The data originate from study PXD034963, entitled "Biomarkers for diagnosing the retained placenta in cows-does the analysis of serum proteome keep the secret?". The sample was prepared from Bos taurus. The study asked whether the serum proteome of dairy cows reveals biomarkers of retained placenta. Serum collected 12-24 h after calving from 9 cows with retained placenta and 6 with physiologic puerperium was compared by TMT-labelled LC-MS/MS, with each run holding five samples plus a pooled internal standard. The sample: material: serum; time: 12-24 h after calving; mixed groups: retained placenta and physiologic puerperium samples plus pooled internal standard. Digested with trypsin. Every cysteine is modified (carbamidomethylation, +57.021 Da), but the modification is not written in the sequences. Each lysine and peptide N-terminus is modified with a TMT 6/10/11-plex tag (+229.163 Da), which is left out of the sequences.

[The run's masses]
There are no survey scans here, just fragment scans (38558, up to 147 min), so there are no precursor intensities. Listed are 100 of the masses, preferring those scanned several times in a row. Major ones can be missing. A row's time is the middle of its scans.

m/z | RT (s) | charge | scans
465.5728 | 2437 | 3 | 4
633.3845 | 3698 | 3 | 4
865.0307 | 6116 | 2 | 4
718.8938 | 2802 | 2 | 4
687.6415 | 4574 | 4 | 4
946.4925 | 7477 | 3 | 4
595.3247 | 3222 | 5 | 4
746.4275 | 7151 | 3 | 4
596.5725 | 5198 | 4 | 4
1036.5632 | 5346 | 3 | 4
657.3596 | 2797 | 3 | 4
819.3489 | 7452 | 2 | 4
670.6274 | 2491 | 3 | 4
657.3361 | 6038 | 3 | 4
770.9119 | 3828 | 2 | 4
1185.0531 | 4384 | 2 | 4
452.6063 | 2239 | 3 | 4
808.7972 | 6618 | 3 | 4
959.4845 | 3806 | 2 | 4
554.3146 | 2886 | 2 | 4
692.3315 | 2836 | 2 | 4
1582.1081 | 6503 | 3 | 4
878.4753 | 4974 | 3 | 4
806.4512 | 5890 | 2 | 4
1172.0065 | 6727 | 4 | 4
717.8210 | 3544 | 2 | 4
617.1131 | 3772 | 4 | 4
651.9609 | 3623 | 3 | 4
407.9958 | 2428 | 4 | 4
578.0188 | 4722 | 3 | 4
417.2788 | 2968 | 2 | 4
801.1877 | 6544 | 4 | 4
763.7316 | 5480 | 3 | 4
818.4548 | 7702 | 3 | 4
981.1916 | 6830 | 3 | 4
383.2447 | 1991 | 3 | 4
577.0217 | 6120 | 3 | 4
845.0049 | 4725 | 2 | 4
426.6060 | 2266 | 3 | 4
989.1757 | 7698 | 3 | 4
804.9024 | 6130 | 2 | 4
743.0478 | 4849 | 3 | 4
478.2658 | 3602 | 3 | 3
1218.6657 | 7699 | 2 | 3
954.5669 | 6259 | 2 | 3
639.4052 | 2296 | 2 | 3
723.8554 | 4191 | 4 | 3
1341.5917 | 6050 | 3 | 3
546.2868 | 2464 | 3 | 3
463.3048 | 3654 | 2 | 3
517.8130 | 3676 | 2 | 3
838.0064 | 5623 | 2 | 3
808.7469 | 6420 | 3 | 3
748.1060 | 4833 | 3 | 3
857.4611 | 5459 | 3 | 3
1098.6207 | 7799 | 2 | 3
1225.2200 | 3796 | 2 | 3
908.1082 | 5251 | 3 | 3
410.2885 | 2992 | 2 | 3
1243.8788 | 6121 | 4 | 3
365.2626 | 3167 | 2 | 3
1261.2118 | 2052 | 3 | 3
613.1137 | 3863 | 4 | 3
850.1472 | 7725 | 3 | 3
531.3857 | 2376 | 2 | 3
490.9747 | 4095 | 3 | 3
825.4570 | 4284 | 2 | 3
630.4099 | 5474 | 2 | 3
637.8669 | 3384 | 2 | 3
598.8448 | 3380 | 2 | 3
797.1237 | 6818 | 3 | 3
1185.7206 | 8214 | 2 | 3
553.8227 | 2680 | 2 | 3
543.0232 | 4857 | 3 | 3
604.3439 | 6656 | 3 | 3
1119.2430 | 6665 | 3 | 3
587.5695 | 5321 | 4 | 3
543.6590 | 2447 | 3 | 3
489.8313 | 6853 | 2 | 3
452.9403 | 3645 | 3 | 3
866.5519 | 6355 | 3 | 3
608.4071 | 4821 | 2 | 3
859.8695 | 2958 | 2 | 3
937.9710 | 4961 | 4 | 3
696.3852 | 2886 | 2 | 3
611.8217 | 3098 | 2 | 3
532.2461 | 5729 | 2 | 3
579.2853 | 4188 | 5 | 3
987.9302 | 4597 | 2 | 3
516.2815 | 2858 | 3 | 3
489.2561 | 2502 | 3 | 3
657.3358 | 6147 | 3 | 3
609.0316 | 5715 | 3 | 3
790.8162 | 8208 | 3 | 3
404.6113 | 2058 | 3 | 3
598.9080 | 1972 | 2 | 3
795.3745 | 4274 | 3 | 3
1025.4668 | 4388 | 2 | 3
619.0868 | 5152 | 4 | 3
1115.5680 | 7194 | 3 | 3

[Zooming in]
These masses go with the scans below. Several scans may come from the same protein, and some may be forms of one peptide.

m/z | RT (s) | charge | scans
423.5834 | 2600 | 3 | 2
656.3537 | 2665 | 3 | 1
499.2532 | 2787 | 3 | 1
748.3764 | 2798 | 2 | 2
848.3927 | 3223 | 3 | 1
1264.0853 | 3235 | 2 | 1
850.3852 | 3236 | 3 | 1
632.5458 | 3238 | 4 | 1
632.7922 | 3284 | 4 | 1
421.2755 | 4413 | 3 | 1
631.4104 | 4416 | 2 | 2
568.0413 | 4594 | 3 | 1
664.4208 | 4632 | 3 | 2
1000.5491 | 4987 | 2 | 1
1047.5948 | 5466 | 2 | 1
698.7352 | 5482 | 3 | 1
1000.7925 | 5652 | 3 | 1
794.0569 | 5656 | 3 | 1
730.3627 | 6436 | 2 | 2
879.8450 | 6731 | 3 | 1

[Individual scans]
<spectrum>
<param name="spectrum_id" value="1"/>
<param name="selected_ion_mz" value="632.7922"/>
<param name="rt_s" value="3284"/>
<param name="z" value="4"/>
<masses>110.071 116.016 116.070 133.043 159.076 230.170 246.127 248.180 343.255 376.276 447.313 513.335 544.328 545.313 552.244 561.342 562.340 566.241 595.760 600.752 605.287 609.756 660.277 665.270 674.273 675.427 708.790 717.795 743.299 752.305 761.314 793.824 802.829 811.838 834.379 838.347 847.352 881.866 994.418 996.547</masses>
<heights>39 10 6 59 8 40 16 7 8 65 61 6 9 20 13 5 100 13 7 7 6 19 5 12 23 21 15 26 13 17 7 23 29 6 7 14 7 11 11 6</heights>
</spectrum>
Peptide: SLDECCHSESSTACLN(deam)AK (99%)
Source protein: Vitamin D-binding protein (GC, Q3MHN5)
Peaks accounted for: 376.276 -> y1, 447.313 -> y2, 562.340 -> y3, 675.427 -> y4, 545.313 -> b3, 834.379 -> b5, 994.418 -> b6, 566.241 -> b7^2+, 609.756 -> b8^2+, 674.273 -> b9^2+, 717.795 -> b10^2+, 761.314 -> b11^2+, 811.838 -> b12^2+, 847.352 -> b13^2+, 544.328 -> y3-H2O, 600.752 -> b8-H2O^2+, 665.270 -> b9-H2O^2+, 708.790 -> b10-H2O^2+, 752.305 -> b11-H2O^2+, 802.829 -> b12-H2O^2+, 838.347 -> b13-H2O^2+, 110.071 -> imm. H, 133.043 -> imm. C(cam), 230.170 -> cleaved tag

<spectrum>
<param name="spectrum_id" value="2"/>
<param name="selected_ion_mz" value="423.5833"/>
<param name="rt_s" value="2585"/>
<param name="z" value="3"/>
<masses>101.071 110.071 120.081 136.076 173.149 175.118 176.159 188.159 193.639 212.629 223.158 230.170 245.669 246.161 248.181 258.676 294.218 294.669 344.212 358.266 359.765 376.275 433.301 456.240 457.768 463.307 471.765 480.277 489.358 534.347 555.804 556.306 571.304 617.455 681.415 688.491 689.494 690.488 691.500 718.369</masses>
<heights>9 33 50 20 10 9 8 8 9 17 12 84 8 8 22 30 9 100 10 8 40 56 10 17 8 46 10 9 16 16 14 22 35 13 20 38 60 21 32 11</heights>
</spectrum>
Peptide: RSDFASK (99%)
Source protein: Vitamin D-binding protein (GC, Q3MHN5)
Peaks accounted for: 376.275 -> y1, 463.307 -> y2, 534.347 -> y3, 681.415 -> y4, 193.639 -> b1^2+, 294.669 -> b3^2+, 358.266 -> y1-H2O, 571.304 -> b3-NH3, 718.369 -> b4-NH3, 120.081 -> imm. F, 230.170 -> cleaved tag

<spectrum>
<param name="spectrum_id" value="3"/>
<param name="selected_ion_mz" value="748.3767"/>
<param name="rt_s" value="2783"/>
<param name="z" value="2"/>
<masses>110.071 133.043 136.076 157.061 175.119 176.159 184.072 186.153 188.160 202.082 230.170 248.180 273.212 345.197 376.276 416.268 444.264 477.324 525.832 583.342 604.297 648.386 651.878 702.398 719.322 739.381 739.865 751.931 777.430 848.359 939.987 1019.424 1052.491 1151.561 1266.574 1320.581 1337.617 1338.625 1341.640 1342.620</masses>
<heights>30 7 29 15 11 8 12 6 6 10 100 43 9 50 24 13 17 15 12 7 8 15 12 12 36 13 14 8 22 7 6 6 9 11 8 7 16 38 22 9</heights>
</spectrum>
Peptide: DVCDEGNTK (99%)
Source protein: Vitamin D-binding protein (GC, Q3MHN5)
Peaks accounted for: 376.276 -> y1, 477.324 -> y2, 648.386 -> y4, 777.430 -> y5, 1052.491 -> y7, 1151.561 -> y8, 345.197 -> b1, 444.264 -> b2, 604.297 -> b3, 719.322 -> b4, 848.359 -> b5, 1019.424 -> b7, 416.268 -> a2, 739.865 -> parent-NH3^2+, 133.043 -> imm. C(cam), 230.170 -> cleaved tag

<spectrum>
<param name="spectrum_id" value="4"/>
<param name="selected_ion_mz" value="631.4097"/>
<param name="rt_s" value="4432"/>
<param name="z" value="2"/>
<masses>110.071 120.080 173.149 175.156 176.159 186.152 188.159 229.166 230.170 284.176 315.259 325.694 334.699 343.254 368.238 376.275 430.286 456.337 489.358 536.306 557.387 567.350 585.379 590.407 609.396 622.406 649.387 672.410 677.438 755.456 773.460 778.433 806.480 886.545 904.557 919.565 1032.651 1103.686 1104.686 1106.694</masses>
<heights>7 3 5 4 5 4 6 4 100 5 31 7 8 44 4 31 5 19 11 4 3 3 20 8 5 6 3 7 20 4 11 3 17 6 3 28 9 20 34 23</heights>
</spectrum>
Peptide: ILESTLK (99%)
Source protein: Vitamin D-binding protein (GC, Q3MHN5)
Peaks accounted for: 376.275 -> y1, 489.358 -> y2, 590.407 -> y3, 677.438 -> y4, 806.480 -> y5, 919.565 -> y6, 343.254 -> b1, 456.337 -> b2, 585.379 -> b3, 672.410 -> b4, 773.460 -> b5, 886.545 -> b6, 315.259 -> a1, 557.387 -> a3, 622.406 -> parent-H2O^2+, 230.170 -> cleaved tag

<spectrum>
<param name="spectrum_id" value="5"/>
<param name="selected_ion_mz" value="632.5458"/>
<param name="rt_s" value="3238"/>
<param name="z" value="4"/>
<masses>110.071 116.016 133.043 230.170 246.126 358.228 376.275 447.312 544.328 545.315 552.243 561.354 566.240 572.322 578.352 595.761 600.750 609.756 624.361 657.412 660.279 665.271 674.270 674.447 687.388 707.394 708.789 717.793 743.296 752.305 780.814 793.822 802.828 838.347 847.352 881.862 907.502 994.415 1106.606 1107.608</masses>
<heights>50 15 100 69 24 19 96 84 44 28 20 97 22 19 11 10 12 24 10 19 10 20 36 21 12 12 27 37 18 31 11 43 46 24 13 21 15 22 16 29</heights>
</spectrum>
Relative to scan 1, this peptide measures about 0.99 Da lighter. The peaks in common include scan 1's b3, b6, b7^2+, b8^2+, b10^2+, b13^2+, y1 and y2. Moved by the same mass: scan 1's y3 to 561.354.
Peptide: SLDECCHSESSTACLNAK (99%)
Source protein: Vitamin D-binding protein (GC, Q3MHN5)
Peaks accounted for: 376.275 -> y1, 447.312 -> y2, 561.354 -> y3, 545.315 -> b3, 994.415 -> b6, 566.240 -> b7^2+, 609.756 -> b8^2+, 717.793 -> b10^2+, 847.352 -> b13^2+, 544.328 -> y3-NH3, 657.412 -> y4-NH3, 600.750 -> b8-H2O^2+, 665.271 -> b9-H2O^2+, 708.789 -> b10-H2O^2+, 752.305 -> b11-H2O^2+, 802.828 -> b12-H2O^2+, 838.347 -> b13-H2O^2+, 110.071 -> imm. H, 133.043 -> imm. C(cam), 230.170 -> cleaved tag

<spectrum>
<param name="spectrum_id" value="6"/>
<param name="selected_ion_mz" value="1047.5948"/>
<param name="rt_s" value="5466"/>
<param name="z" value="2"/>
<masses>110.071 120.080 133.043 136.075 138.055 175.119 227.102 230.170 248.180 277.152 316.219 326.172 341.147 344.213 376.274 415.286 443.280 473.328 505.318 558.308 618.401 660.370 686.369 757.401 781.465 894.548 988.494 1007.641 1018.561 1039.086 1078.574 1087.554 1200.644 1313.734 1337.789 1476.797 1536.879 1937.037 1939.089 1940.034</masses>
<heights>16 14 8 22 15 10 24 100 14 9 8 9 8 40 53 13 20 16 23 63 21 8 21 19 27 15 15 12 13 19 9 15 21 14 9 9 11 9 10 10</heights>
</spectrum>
Peptide: NVDQASGSVLLYLEK (99%)
Source protein: Adiponectin (ADIPOQ, Q3Y5Z3)
Peaks accounted for: 376.274 -> y1, 505.318 -> y2, 618.401 -> y3, 781.465 -> y4, 894.548 -> y5, 1007.641 -> y6, 1337.789 -> y10, 1536.879 -> y12, 344.213 -> b1, 443.280 -> b2, 558.308 -> b3, 686.369 -> b4, 757.401 -> b5, 988.494 -> b8, 1087.554 -> b9, 1200.644 -> b10, 1313.734 -> b11, 1476.797 -> b12, 316.219 -> a1, 415.286 -> a2, 1039.086 -> parent-NH3^2+, 277.152 -> int LY, 136.075 -> imm. Y, 230.170 -> cleaved tag

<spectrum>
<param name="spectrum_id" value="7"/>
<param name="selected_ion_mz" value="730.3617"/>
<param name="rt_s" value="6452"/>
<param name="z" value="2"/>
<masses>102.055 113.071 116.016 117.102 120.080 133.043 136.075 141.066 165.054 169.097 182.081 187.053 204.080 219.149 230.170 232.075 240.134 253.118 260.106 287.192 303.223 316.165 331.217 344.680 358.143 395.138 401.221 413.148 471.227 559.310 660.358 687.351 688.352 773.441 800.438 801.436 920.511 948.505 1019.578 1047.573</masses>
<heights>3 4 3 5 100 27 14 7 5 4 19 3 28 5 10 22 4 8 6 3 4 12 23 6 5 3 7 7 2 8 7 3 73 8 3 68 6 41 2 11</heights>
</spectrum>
Peptide: TPMEIFVCAY (99%)
Source protein: Vitamin D-binding protein (GC, Q3MHN5)
Peaks accounted for: 182.081 -> y1, 253.118 -> y2, 413.148 -> y3, 331.217 -> b1, 559.310 -> b3, 688.352 -> b4, 801.436 -> b5, 948.505 -> b6, 1047.573 -> b7, 395.138 -> y3-H2O, 303.223 -> a1, 660.358 -> a4, 773.441 -> a5, 920.511 -> a6, 1019.578 -> a7, 204.080 -> int CA-CO, 232.075 -> int CA, 260.106 -> int VC, 358.143 -> int PME, 471.227 -> int PMEI, 102.055 -> imm. E, 120.080 -> imm. F, 133.043 -> imm. C(cam), 136.075 -> imm. Y, 230.170 -> cleaved tag

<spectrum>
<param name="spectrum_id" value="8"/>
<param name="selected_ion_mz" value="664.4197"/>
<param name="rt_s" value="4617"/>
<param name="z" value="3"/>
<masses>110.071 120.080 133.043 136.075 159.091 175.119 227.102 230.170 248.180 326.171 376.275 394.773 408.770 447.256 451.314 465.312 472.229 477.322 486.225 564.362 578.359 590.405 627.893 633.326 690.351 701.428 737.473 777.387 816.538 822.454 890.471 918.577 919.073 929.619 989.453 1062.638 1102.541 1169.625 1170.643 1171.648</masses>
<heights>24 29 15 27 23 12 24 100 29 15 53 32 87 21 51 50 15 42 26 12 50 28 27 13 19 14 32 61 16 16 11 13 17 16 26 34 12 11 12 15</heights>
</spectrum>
Peptide: KTQIPEVFLTK (99%)
Source protein: Vitamin D-binding protein (GC, Q3MHN5)
Peaks accounted for: 376.275 -> y1, 477.322 -> y2, 590.405 -> y3, 737.473 -> y4, 1062.638 -> y7, 816.538 -> b3, 408.770 -> b3^2+, 929.619 -> b4, 465.312 -> b4^2+, 578.359 -> b6^2+, 627.893 -> b7^2+, 701.428 -> b8^2+, 227.102 -> int PE, 326.171 -> int PEV, 120.080 -> imm. F, 230.170 -> cleaved tag

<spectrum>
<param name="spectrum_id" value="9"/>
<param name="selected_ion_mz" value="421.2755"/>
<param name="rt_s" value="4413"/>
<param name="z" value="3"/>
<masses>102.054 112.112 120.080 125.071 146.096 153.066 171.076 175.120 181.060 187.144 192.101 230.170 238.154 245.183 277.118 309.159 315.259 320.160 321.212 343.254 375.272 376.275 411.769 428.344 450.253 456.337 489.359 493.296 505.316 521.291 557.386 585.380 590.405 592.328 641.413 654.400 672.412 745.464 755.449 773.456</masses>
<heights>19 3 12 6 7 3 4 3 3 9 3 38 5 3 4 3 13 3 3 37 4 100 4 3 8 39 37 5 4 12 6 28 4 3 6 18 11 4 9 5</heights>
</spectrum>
Same neutral mass as scan 4, at another charge and at about the same time. Shared peaks include scan 4's b1, b2, b3, b4, b5, y1, y2 and y3.
Peptide: ILESTLK (98%)
Source protein: Vitamin D-binding protein (GC, Q3MHN5)
Peaks accounted for: 376.275 -> y1, 489.359 -> y2, 245.183 -> y2^2+, 590.405 -> y3, 343.254 -> b1, 456.337 -> b2, 585.380 -> b3, 672.412 -> b4, 773.456 -> b5, 654.400 -> b4-H2O, 755.449 -> b5-H2O, 315.259 -> a1, 428.344 -> a2, 557.386 -> a3, 745.464 -> a5, 102.054 -> imm. E, 230.170 -> cleaved tag

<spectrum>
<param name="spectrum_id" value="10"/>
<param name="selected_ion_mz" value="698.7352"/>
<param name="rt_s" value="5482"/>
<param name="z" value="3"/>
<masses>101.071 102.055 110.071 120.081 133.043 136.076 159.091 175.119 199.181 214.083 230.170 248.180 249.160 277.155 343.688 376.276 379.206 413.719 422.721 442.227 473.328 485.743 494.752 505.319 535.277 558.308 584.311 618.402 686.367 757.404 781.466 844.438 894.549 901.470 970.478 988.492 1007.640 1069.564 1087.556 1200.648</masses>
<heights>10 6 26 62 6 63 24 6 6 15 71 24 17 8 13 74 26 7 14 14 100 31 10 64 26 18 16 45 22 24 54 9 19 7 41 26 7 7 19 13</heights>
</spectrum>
The same neutral mass as scan 6, at another charge and at about the same time. Shared peaks include that scan's b9, b10, y1, y2, y3, y4, y5 and y6.
Peptide: NVDQASGSVLLYLEK (99%)
Source protein: Adiponectin (ADIPOQ, Q3Y5Z3)
Peaks accounted for: 376.276 -> y1, 505.319 -> y2, 618.402 -> y3, 781.466 -> y4, 894.549 -> y5, 1007.640 -> y6, 558.308 -> b3, 686.367 -> b4, 757.404 -> b5, 844.438 -> b6, 988.492 -> b8, 1087.556 -> b9, 1200.648 -> b10, 970.478 -> b8-H2O, 249.160 -> int LY-CO, 277.155 -> int LY, 101.071 -> imm. Q, 102.055 -> imm. E, 136.076 -> imm. Y, 230.170 -> cleaved tag

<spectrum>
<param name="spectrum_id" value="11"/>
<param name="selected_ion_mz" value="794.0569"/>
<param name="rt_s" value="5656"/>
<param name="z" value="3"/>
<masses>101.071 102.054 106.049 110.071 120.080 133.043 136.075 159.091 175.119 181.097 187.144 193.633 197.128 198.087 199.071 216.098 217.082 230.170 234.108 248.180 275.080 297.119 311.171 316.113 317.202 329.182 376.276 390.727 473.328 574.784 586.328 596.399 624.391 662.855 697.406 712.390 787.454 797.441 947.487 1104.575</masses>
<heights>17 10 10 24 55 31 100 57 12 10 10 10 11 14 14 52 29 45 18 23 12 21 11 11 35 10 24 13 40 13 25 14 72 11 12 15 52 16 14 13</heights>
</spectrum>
Peptide: SPPLYCNSEIDAEINTLQS (90%)
Source protein: Vitamin D-binding protein (GC, Q3MHN5)
Peaks accounted for: 106.049 -> y1, 234.108 -> y2, 317.202 -> b1, 624.391 -> b4, 787.454 -> b5, 947.487 -> b6, 216.098 -> y2-H2O, 217.082 -> y2-NH3, 329.182 -> y3-H2O, 596.399 -> a4, 316.113 -> int DAE, 101.071 -> imm. Q, 102.054 -> imm. E, 133.043 -> imm. C(cam), 136.075 -> imm. Y, 230.170 -> cleaved tag

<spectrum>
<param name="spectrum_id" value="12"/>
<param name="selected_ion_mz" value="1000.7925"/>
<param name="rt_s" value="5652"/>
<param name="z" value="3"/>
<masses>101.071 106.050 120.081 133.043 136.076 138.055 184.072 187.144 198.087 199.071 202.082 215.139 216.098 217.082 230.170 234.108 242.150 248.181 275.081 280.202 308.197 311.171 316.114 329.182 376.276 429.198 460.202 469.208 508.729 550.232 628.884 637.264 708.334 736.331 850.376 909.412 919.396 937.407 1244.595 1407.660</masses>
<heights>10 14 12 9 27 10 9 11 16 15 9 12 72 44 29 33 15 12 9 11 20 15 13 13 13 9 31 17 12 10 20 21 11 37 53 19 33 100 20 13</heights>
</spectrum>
Relative to scan 11, the neutral mass is about 620.21 Da heavier. The peaks in common include that scan's y1 and y2. Shifted by that mass: scan 11's b1 to 937.407 (b6 here), b4 to 1244.595 (b9 here), b5 to 1407.660 (b10 here).
Peptide: CCSVNSPPLYCNSEIDAEINTLQS (90%)
Source protein: Vitamin D-binding protein (GC, Q3MHN5)
Peaks accounted for: 106.050 -> y1, 234.108 -> y2, 550.232 -> b2, 637.264 -> b3, 736.331 -> b4, 850.376 -> b5, 937.407 -> b6, 1244.595 -> b9, 1407.660 -> b10, 216.098 -> y2-H2O, 217.082 -> y2-NH3, 329.182 -> y3-H2O, 919.396 -> b6-H2O, 708.334 -> a4, 909.412 -> a6, 184.072 -> int NS-H2O, 187.144 -> int TL-CO, 202.082 -> int NS, 215.139 -> int TL, 242.150 -> int LQ, 275.081 -> int CN, 308.197 -> int PPL, 316.114 -> int DAE, 429.198 -> int EIDA, 101.071 -> imm. Q, 133.043 -> imm. C(cam), 136.076 -> imm. Y, 230.170 -> cleaved tag

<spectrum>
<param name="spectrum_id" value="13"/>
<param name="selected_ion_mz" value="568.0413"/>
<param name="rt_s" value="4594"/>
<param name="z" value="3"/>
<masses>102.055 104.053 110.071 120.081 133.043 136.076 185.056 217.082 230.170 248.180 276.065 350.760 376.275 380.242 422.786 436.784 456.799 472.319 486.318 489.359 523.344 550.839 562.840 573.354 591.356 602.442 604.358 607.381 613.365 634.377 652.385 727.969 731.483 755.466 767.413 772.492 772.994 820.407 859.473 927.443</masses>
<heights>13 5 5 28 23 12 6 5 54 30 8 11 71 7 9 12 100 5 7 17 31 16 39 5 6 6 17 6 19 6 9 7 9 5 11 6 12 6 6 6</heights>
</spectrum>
Peptide: VDAKVEIIK (99%)
Source protein: Protein piccolo (PCLO, F1N415)
Peaks accounted for: 376.275 -> y1, 489.359 -> y2, 602.442 -> y3, 731.483 -> y4, 436.784 -> b4^2+, 486.318 -> b5^2+, 550.839 -> b6^2+, 607.381 -> b7^2+, 102.055 -> imm. E, 230.170 -> cleaved tag

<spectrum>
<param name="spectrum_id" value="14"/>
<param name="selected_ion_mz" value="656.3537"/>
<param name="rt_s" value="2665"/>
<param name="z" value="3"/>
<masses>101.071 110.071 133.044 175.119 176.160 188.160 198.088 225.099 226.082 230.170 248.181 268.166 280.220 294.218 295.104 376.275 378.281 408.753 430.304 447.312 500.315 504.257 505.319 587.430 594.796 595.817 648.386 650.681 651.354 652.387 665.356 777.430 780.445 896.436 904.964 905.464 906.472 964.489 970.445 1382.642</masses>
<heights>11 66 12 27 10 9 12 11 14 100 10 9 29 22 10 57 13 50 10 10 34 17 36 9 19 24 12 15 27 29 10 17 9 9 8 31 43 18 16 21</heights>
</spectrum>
Against scan 3, the neutral mass is about 471.30 Da heavier. Shared peaks include scan 3's y1, y4 and y5.
Peptide: NKDVCDEGNTK (75%); else other (25%)
Source protein: Vitamin D-binding protein (GC, Q3MHN5), if the peptide is right
Peaks accounted for: 376.275 -> y1, 648.386 -> y4, 777.430 -> y5, 408.753 -> b3^2+, 595.817 -> b6^2+, 650.681 -> parent-NH3^3+, 133.044 -> imm. C(cam), 230.170 -> cleaved tag

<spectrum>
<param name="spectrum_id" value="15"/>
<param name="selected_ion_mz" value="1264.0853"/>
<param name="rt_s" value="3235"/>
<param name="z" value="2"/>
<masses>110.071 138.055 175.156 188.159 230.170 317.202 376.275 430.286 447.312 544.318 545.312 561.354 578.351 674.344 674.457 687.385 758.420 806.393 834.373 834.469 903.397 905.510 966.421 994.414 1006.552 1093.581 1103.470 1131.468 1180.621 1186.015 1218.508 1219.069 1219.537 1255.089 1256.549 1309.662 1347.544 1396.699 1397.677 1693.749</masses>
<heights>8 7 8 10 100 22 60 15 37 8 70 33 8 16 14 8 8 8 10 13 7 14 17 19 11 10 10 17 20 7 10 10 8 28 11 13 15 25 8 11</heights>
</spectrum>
The same neutral mass as scan 5, at another charge and at about the same time. Recurring here: that scan's b3, b6, y1, y2 and y3.
Peptide: SLDECCHSESSTACLNAK (99%)
Source protein: Vitamin D-binding protein (GC, Q3MHN5)
Peaks accounted for: 376.275 -> y1, 447.312 -> y2, 561.354 -> y3, 834.469 -> y5, 905.510 -> y6, 1006.552 -> y7, 1093.581 -> y8, 1180.621 -> y9, 1309.662 -> y10, 1396.699 -> y11, 317.202 -> b1, 430.286 -> b2, 545.312 -> b3, 994.414 -> b6, 1131.468 -> b7, 1218.508 -> b8, 1347.544 -> b9, 966.421 -> a6, 1255.089 -> parent-H2O^2+, 110.071 -> imm. H, 230.170 -> cleaved tag

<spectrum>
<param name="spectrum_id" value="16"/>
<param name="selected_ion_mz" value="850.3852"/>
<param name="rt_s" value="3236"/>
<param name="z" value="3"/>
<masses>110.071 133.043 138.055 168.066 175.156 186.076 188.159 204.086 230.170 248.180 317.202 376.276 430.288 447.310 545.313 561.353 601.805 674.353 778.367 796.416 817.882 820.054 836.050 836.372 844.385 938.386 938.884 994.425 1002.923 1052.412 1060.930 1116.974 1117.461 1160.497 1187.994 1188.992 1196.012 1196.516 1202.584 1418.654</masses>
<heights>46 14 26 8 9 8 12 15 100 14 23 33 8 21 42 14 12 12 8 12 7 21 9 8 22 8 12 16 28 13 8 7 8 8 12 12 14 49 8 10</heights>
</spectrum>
Peptide: unidentified

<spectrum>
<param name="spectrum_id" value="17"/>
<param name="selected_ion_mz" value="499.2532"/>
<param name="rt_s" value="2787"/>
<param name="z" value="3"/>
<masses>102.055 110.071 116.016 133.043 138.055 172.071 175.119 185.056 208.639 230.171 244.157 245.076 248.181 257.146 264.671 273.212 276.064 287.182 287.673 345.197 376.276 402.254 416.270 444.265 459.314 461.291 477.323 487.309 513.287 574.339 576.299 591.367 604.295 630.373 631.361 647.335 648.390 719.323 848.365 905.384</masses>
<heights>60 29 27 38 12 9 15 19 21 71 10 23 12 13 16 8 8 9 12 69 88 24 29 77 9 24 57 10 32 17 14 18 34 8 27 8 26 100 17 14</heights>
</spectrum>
Same neutral mass as scan 3, in a different charge state and at about the same time. Recurring here: scan 3's b1, b2, b3, b4, b5, y1, y2 and y4.
Peptide: DVCDEGNTK (99%)
Source protein: Vitamin D-binding protein (GC, Q3MHN5)
Peaks accounted for: 376.276 -> y1, 477.323 -> y2, 591.367 -> y3, 648.390 -> y4, 345.197 -> b1, 444.265 -> b2, 604.295 -> b3, 719.323 -> b4, 848.365 -> b5, 905.384 -> b6, 459.314 -> y2-H2O, 574.339 -> y3-NH3, 287.182 -> y3-H2O^2+, 287.673 -> y3-NH3^2+, 630.373 -> y4-H2O, 631.361 -> y4-NH3, 416.270 -> a2, 576.299 -> a3, 172.071 -> int GN, 245.076 -> int DE, 276.064 -> int CD, 102.055 -> imm. E, 133.043 -> imm. C(cam), 230.171 -> cleaved tag

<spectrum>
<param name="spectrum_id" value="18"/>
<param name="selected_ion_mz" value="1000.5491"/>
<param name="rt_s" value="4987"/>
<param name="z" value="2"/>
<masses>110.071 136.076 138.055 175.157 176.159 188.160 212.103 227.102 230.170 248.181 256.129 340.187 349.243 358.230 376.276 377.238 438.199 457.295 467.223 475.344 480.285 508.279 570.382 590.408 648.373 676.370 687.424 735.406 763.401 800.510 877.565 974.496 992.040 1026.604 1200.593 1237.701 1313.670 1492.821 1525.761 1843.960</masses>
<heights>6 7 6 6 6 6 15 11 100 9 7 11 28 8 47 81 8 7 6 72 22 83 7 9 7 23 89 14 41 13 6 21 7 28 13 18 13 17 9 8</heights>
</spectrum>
Peptide: FMPASPNPELPDVK (99%)
Source protein: Vitamin D-binding protein (GC, Q3MHN5)
Peaks accounted for: 376.276 -> y1, 475.344 -> y2, 687.424 -> y4, 800.510 -> y5, 1026.604 -> y7, 1237.701 -> y9, 1492.821 -> y12, 377.238 -> b1, 508.279 -> b2, 676.370 -> b4, 763.401 -> b5, 974.496 -> b7, 1200.593 -> b9, 1313.670 -> b10, 1525.761 -> b12, 349.243 -> a1, 480.285 -> a2, 648.373 -> a4, 735.406 -> a5, 992.040 -> parent-NH3^2+, 212.103 -> int PN, 227.102 -> int PE, 256.129 -> int PAS, 340.187 -> int PEL, 438.199 -> int PNPE, 467.223 -> int PASPN, 230.170 -> cleaved tag

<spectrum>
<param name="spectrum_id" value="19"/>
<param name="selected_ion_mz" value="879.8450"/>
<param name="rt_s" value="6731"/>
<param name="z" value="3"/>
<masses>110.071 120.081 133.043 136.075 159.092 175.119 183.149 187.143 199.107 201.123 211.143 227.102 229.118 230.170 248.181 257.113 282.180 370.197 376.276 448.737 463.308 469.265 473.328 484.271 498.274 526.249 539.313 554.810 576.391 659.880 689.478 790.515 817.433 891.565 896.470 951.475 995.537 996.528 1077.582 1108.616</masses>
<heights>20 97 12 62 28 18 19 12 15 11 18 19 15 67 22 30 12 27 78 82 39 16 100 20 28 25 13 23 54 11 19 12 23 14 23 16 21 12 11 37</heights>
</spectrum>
Peptide: TAHLEDVLPLAEDITTILSK (99%)
Source protein: Vitamin D-binding protein (GC, Q3MHN5)
Peaks accounted for: 376.276 -> y1, 463.308 -> y2, 576.391 -> y3, 689.478 -> y4, 790.515 -> y5, 891.565 -> y6, 539.313 -> b3, 896.470 -> b6, 448.737 -> b6^2+, 995.537 -> b7, 498.274 -> b7^2+, 1108.616 -> b8, 554.810 -> b8^2+, 659.880 -> b10^2+, 817.433 -> b13^2+, 183.149 -> int LP-CO, 201.123 -> int LS, 211.143 -> int LP, 229.118 -> int DI, 282.180 -> int PLA, 526.249 -> int PLAED, 110.071 -> imm. H, 230.170 -> cleaved tag

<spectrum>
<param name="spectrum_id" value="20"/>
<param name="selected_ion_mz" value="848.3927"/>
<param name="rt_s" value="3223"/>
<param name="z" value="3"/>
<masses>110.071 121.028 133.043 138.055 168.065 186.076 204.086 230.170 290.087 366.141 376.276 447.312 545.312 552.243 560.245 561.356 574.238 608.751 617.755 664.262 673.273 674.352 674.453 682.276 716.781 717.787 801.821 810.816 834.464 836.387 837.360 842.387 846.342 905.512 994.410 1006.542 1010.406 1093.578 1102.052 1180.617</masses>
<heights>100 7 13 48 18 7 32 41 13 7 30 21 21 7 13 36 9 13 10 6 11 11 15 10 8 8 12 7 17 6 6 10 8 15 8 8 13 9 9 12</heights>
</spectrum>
Relative to scan 15, the neutral mass is about 16.00 Da heavier. Shared peaks include that scan's y1, y2, y3, y5, y6, y7, y8 and y9.
Peptide: SLDECCH(ox)SESSTACLNAK (90%)
Source protein: Vitamin D-binding protein (GC, Q3MHN5)
Peaks accounted for: 376.276 -> y1, 447.312 -> y2, 561.356 -> y3, 834.464 -> y5, 905.512 -> y6, 1006.542 -> y7, 1093.578 -> y8, 1180.617 -> y9, 545.312 -> b3, 674.352 -> b4, 994.410 -> b6, 574.238 -> b7^2+, 617.755 -> b8^2+, 682.276 -> b9^2+, 608.751 -> b8-H2O^2+, 673.273 -> b9-H2O^2+, 716.781 -> b10-H2O^2+, 810.816 -> b12-H2O^2+, 846.342 -> b13-H2O^2+, 842.387 -> parent-H2O^3+, 110.071 -> imm. H, 133.043 -> imm. C(cam), 230.170 -> cleaved tag

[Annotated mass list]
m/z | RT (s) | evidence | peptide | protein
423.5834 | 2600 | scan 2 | RSDFASK | GC
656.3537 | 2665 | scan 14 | NKDVCDEGNTK (uncertain) | GC, if the peptide is right
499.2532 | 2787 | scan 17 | DVCDEGNTK | GC
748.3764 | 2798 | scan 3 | DVCDEGNTK | GC
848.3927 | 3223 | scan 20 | SLDECCH(ox)SESSTACLNAK | GC
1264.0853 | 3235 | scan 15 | SLDECCHSESSTACLNAK | GC
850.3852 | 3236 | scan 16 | unlabelled | -
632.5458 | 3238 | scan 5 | SLDECCHSESSTACLNAK | GC
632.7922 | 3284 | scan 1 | SLDECCHSESSTACLN(deam)AK | GC
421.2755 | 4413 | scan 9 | ILESTLK | GC
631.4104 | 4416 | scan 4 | ILESTLK | GC
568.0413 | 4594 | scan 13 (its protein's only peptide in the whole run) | VDAKVEIIK | PCLO (rests on one peptide)
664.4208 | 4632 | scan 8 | KTQIPEVFLTK | GC
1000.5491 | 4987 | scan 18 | FMPASPNPELPDVK | GC
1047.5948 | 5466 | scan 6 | NVDQASGSVLLYLEK | ADIPOQ
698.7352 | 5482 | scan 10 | NVDQASGSVLLYLEK | ADIPOQ
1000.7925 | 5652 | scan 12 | CCSVNSPPLYCNSEIDAEINTLQS | GC
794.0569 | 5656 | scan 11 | SPPLYCNSEIDAEINTLQS | GC
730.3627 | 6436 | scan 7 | TPMEIFVCAY | GC
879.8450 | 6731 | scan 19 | TAHLEDVLPLAEDITTILSK | GC

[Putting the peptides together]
- Scans 1, 2, 3, 4, 5, 7, 8, 9, 11, 12, 15, 17, 18, 19 and 20: 10 peptides of Vitamin D-binding protein (GC, Q3MHN5). These scans cover residues 245-264, 303-326, 332-340, 352-387 and 444-474 of its 474 residues. Scan 14 may belong here too.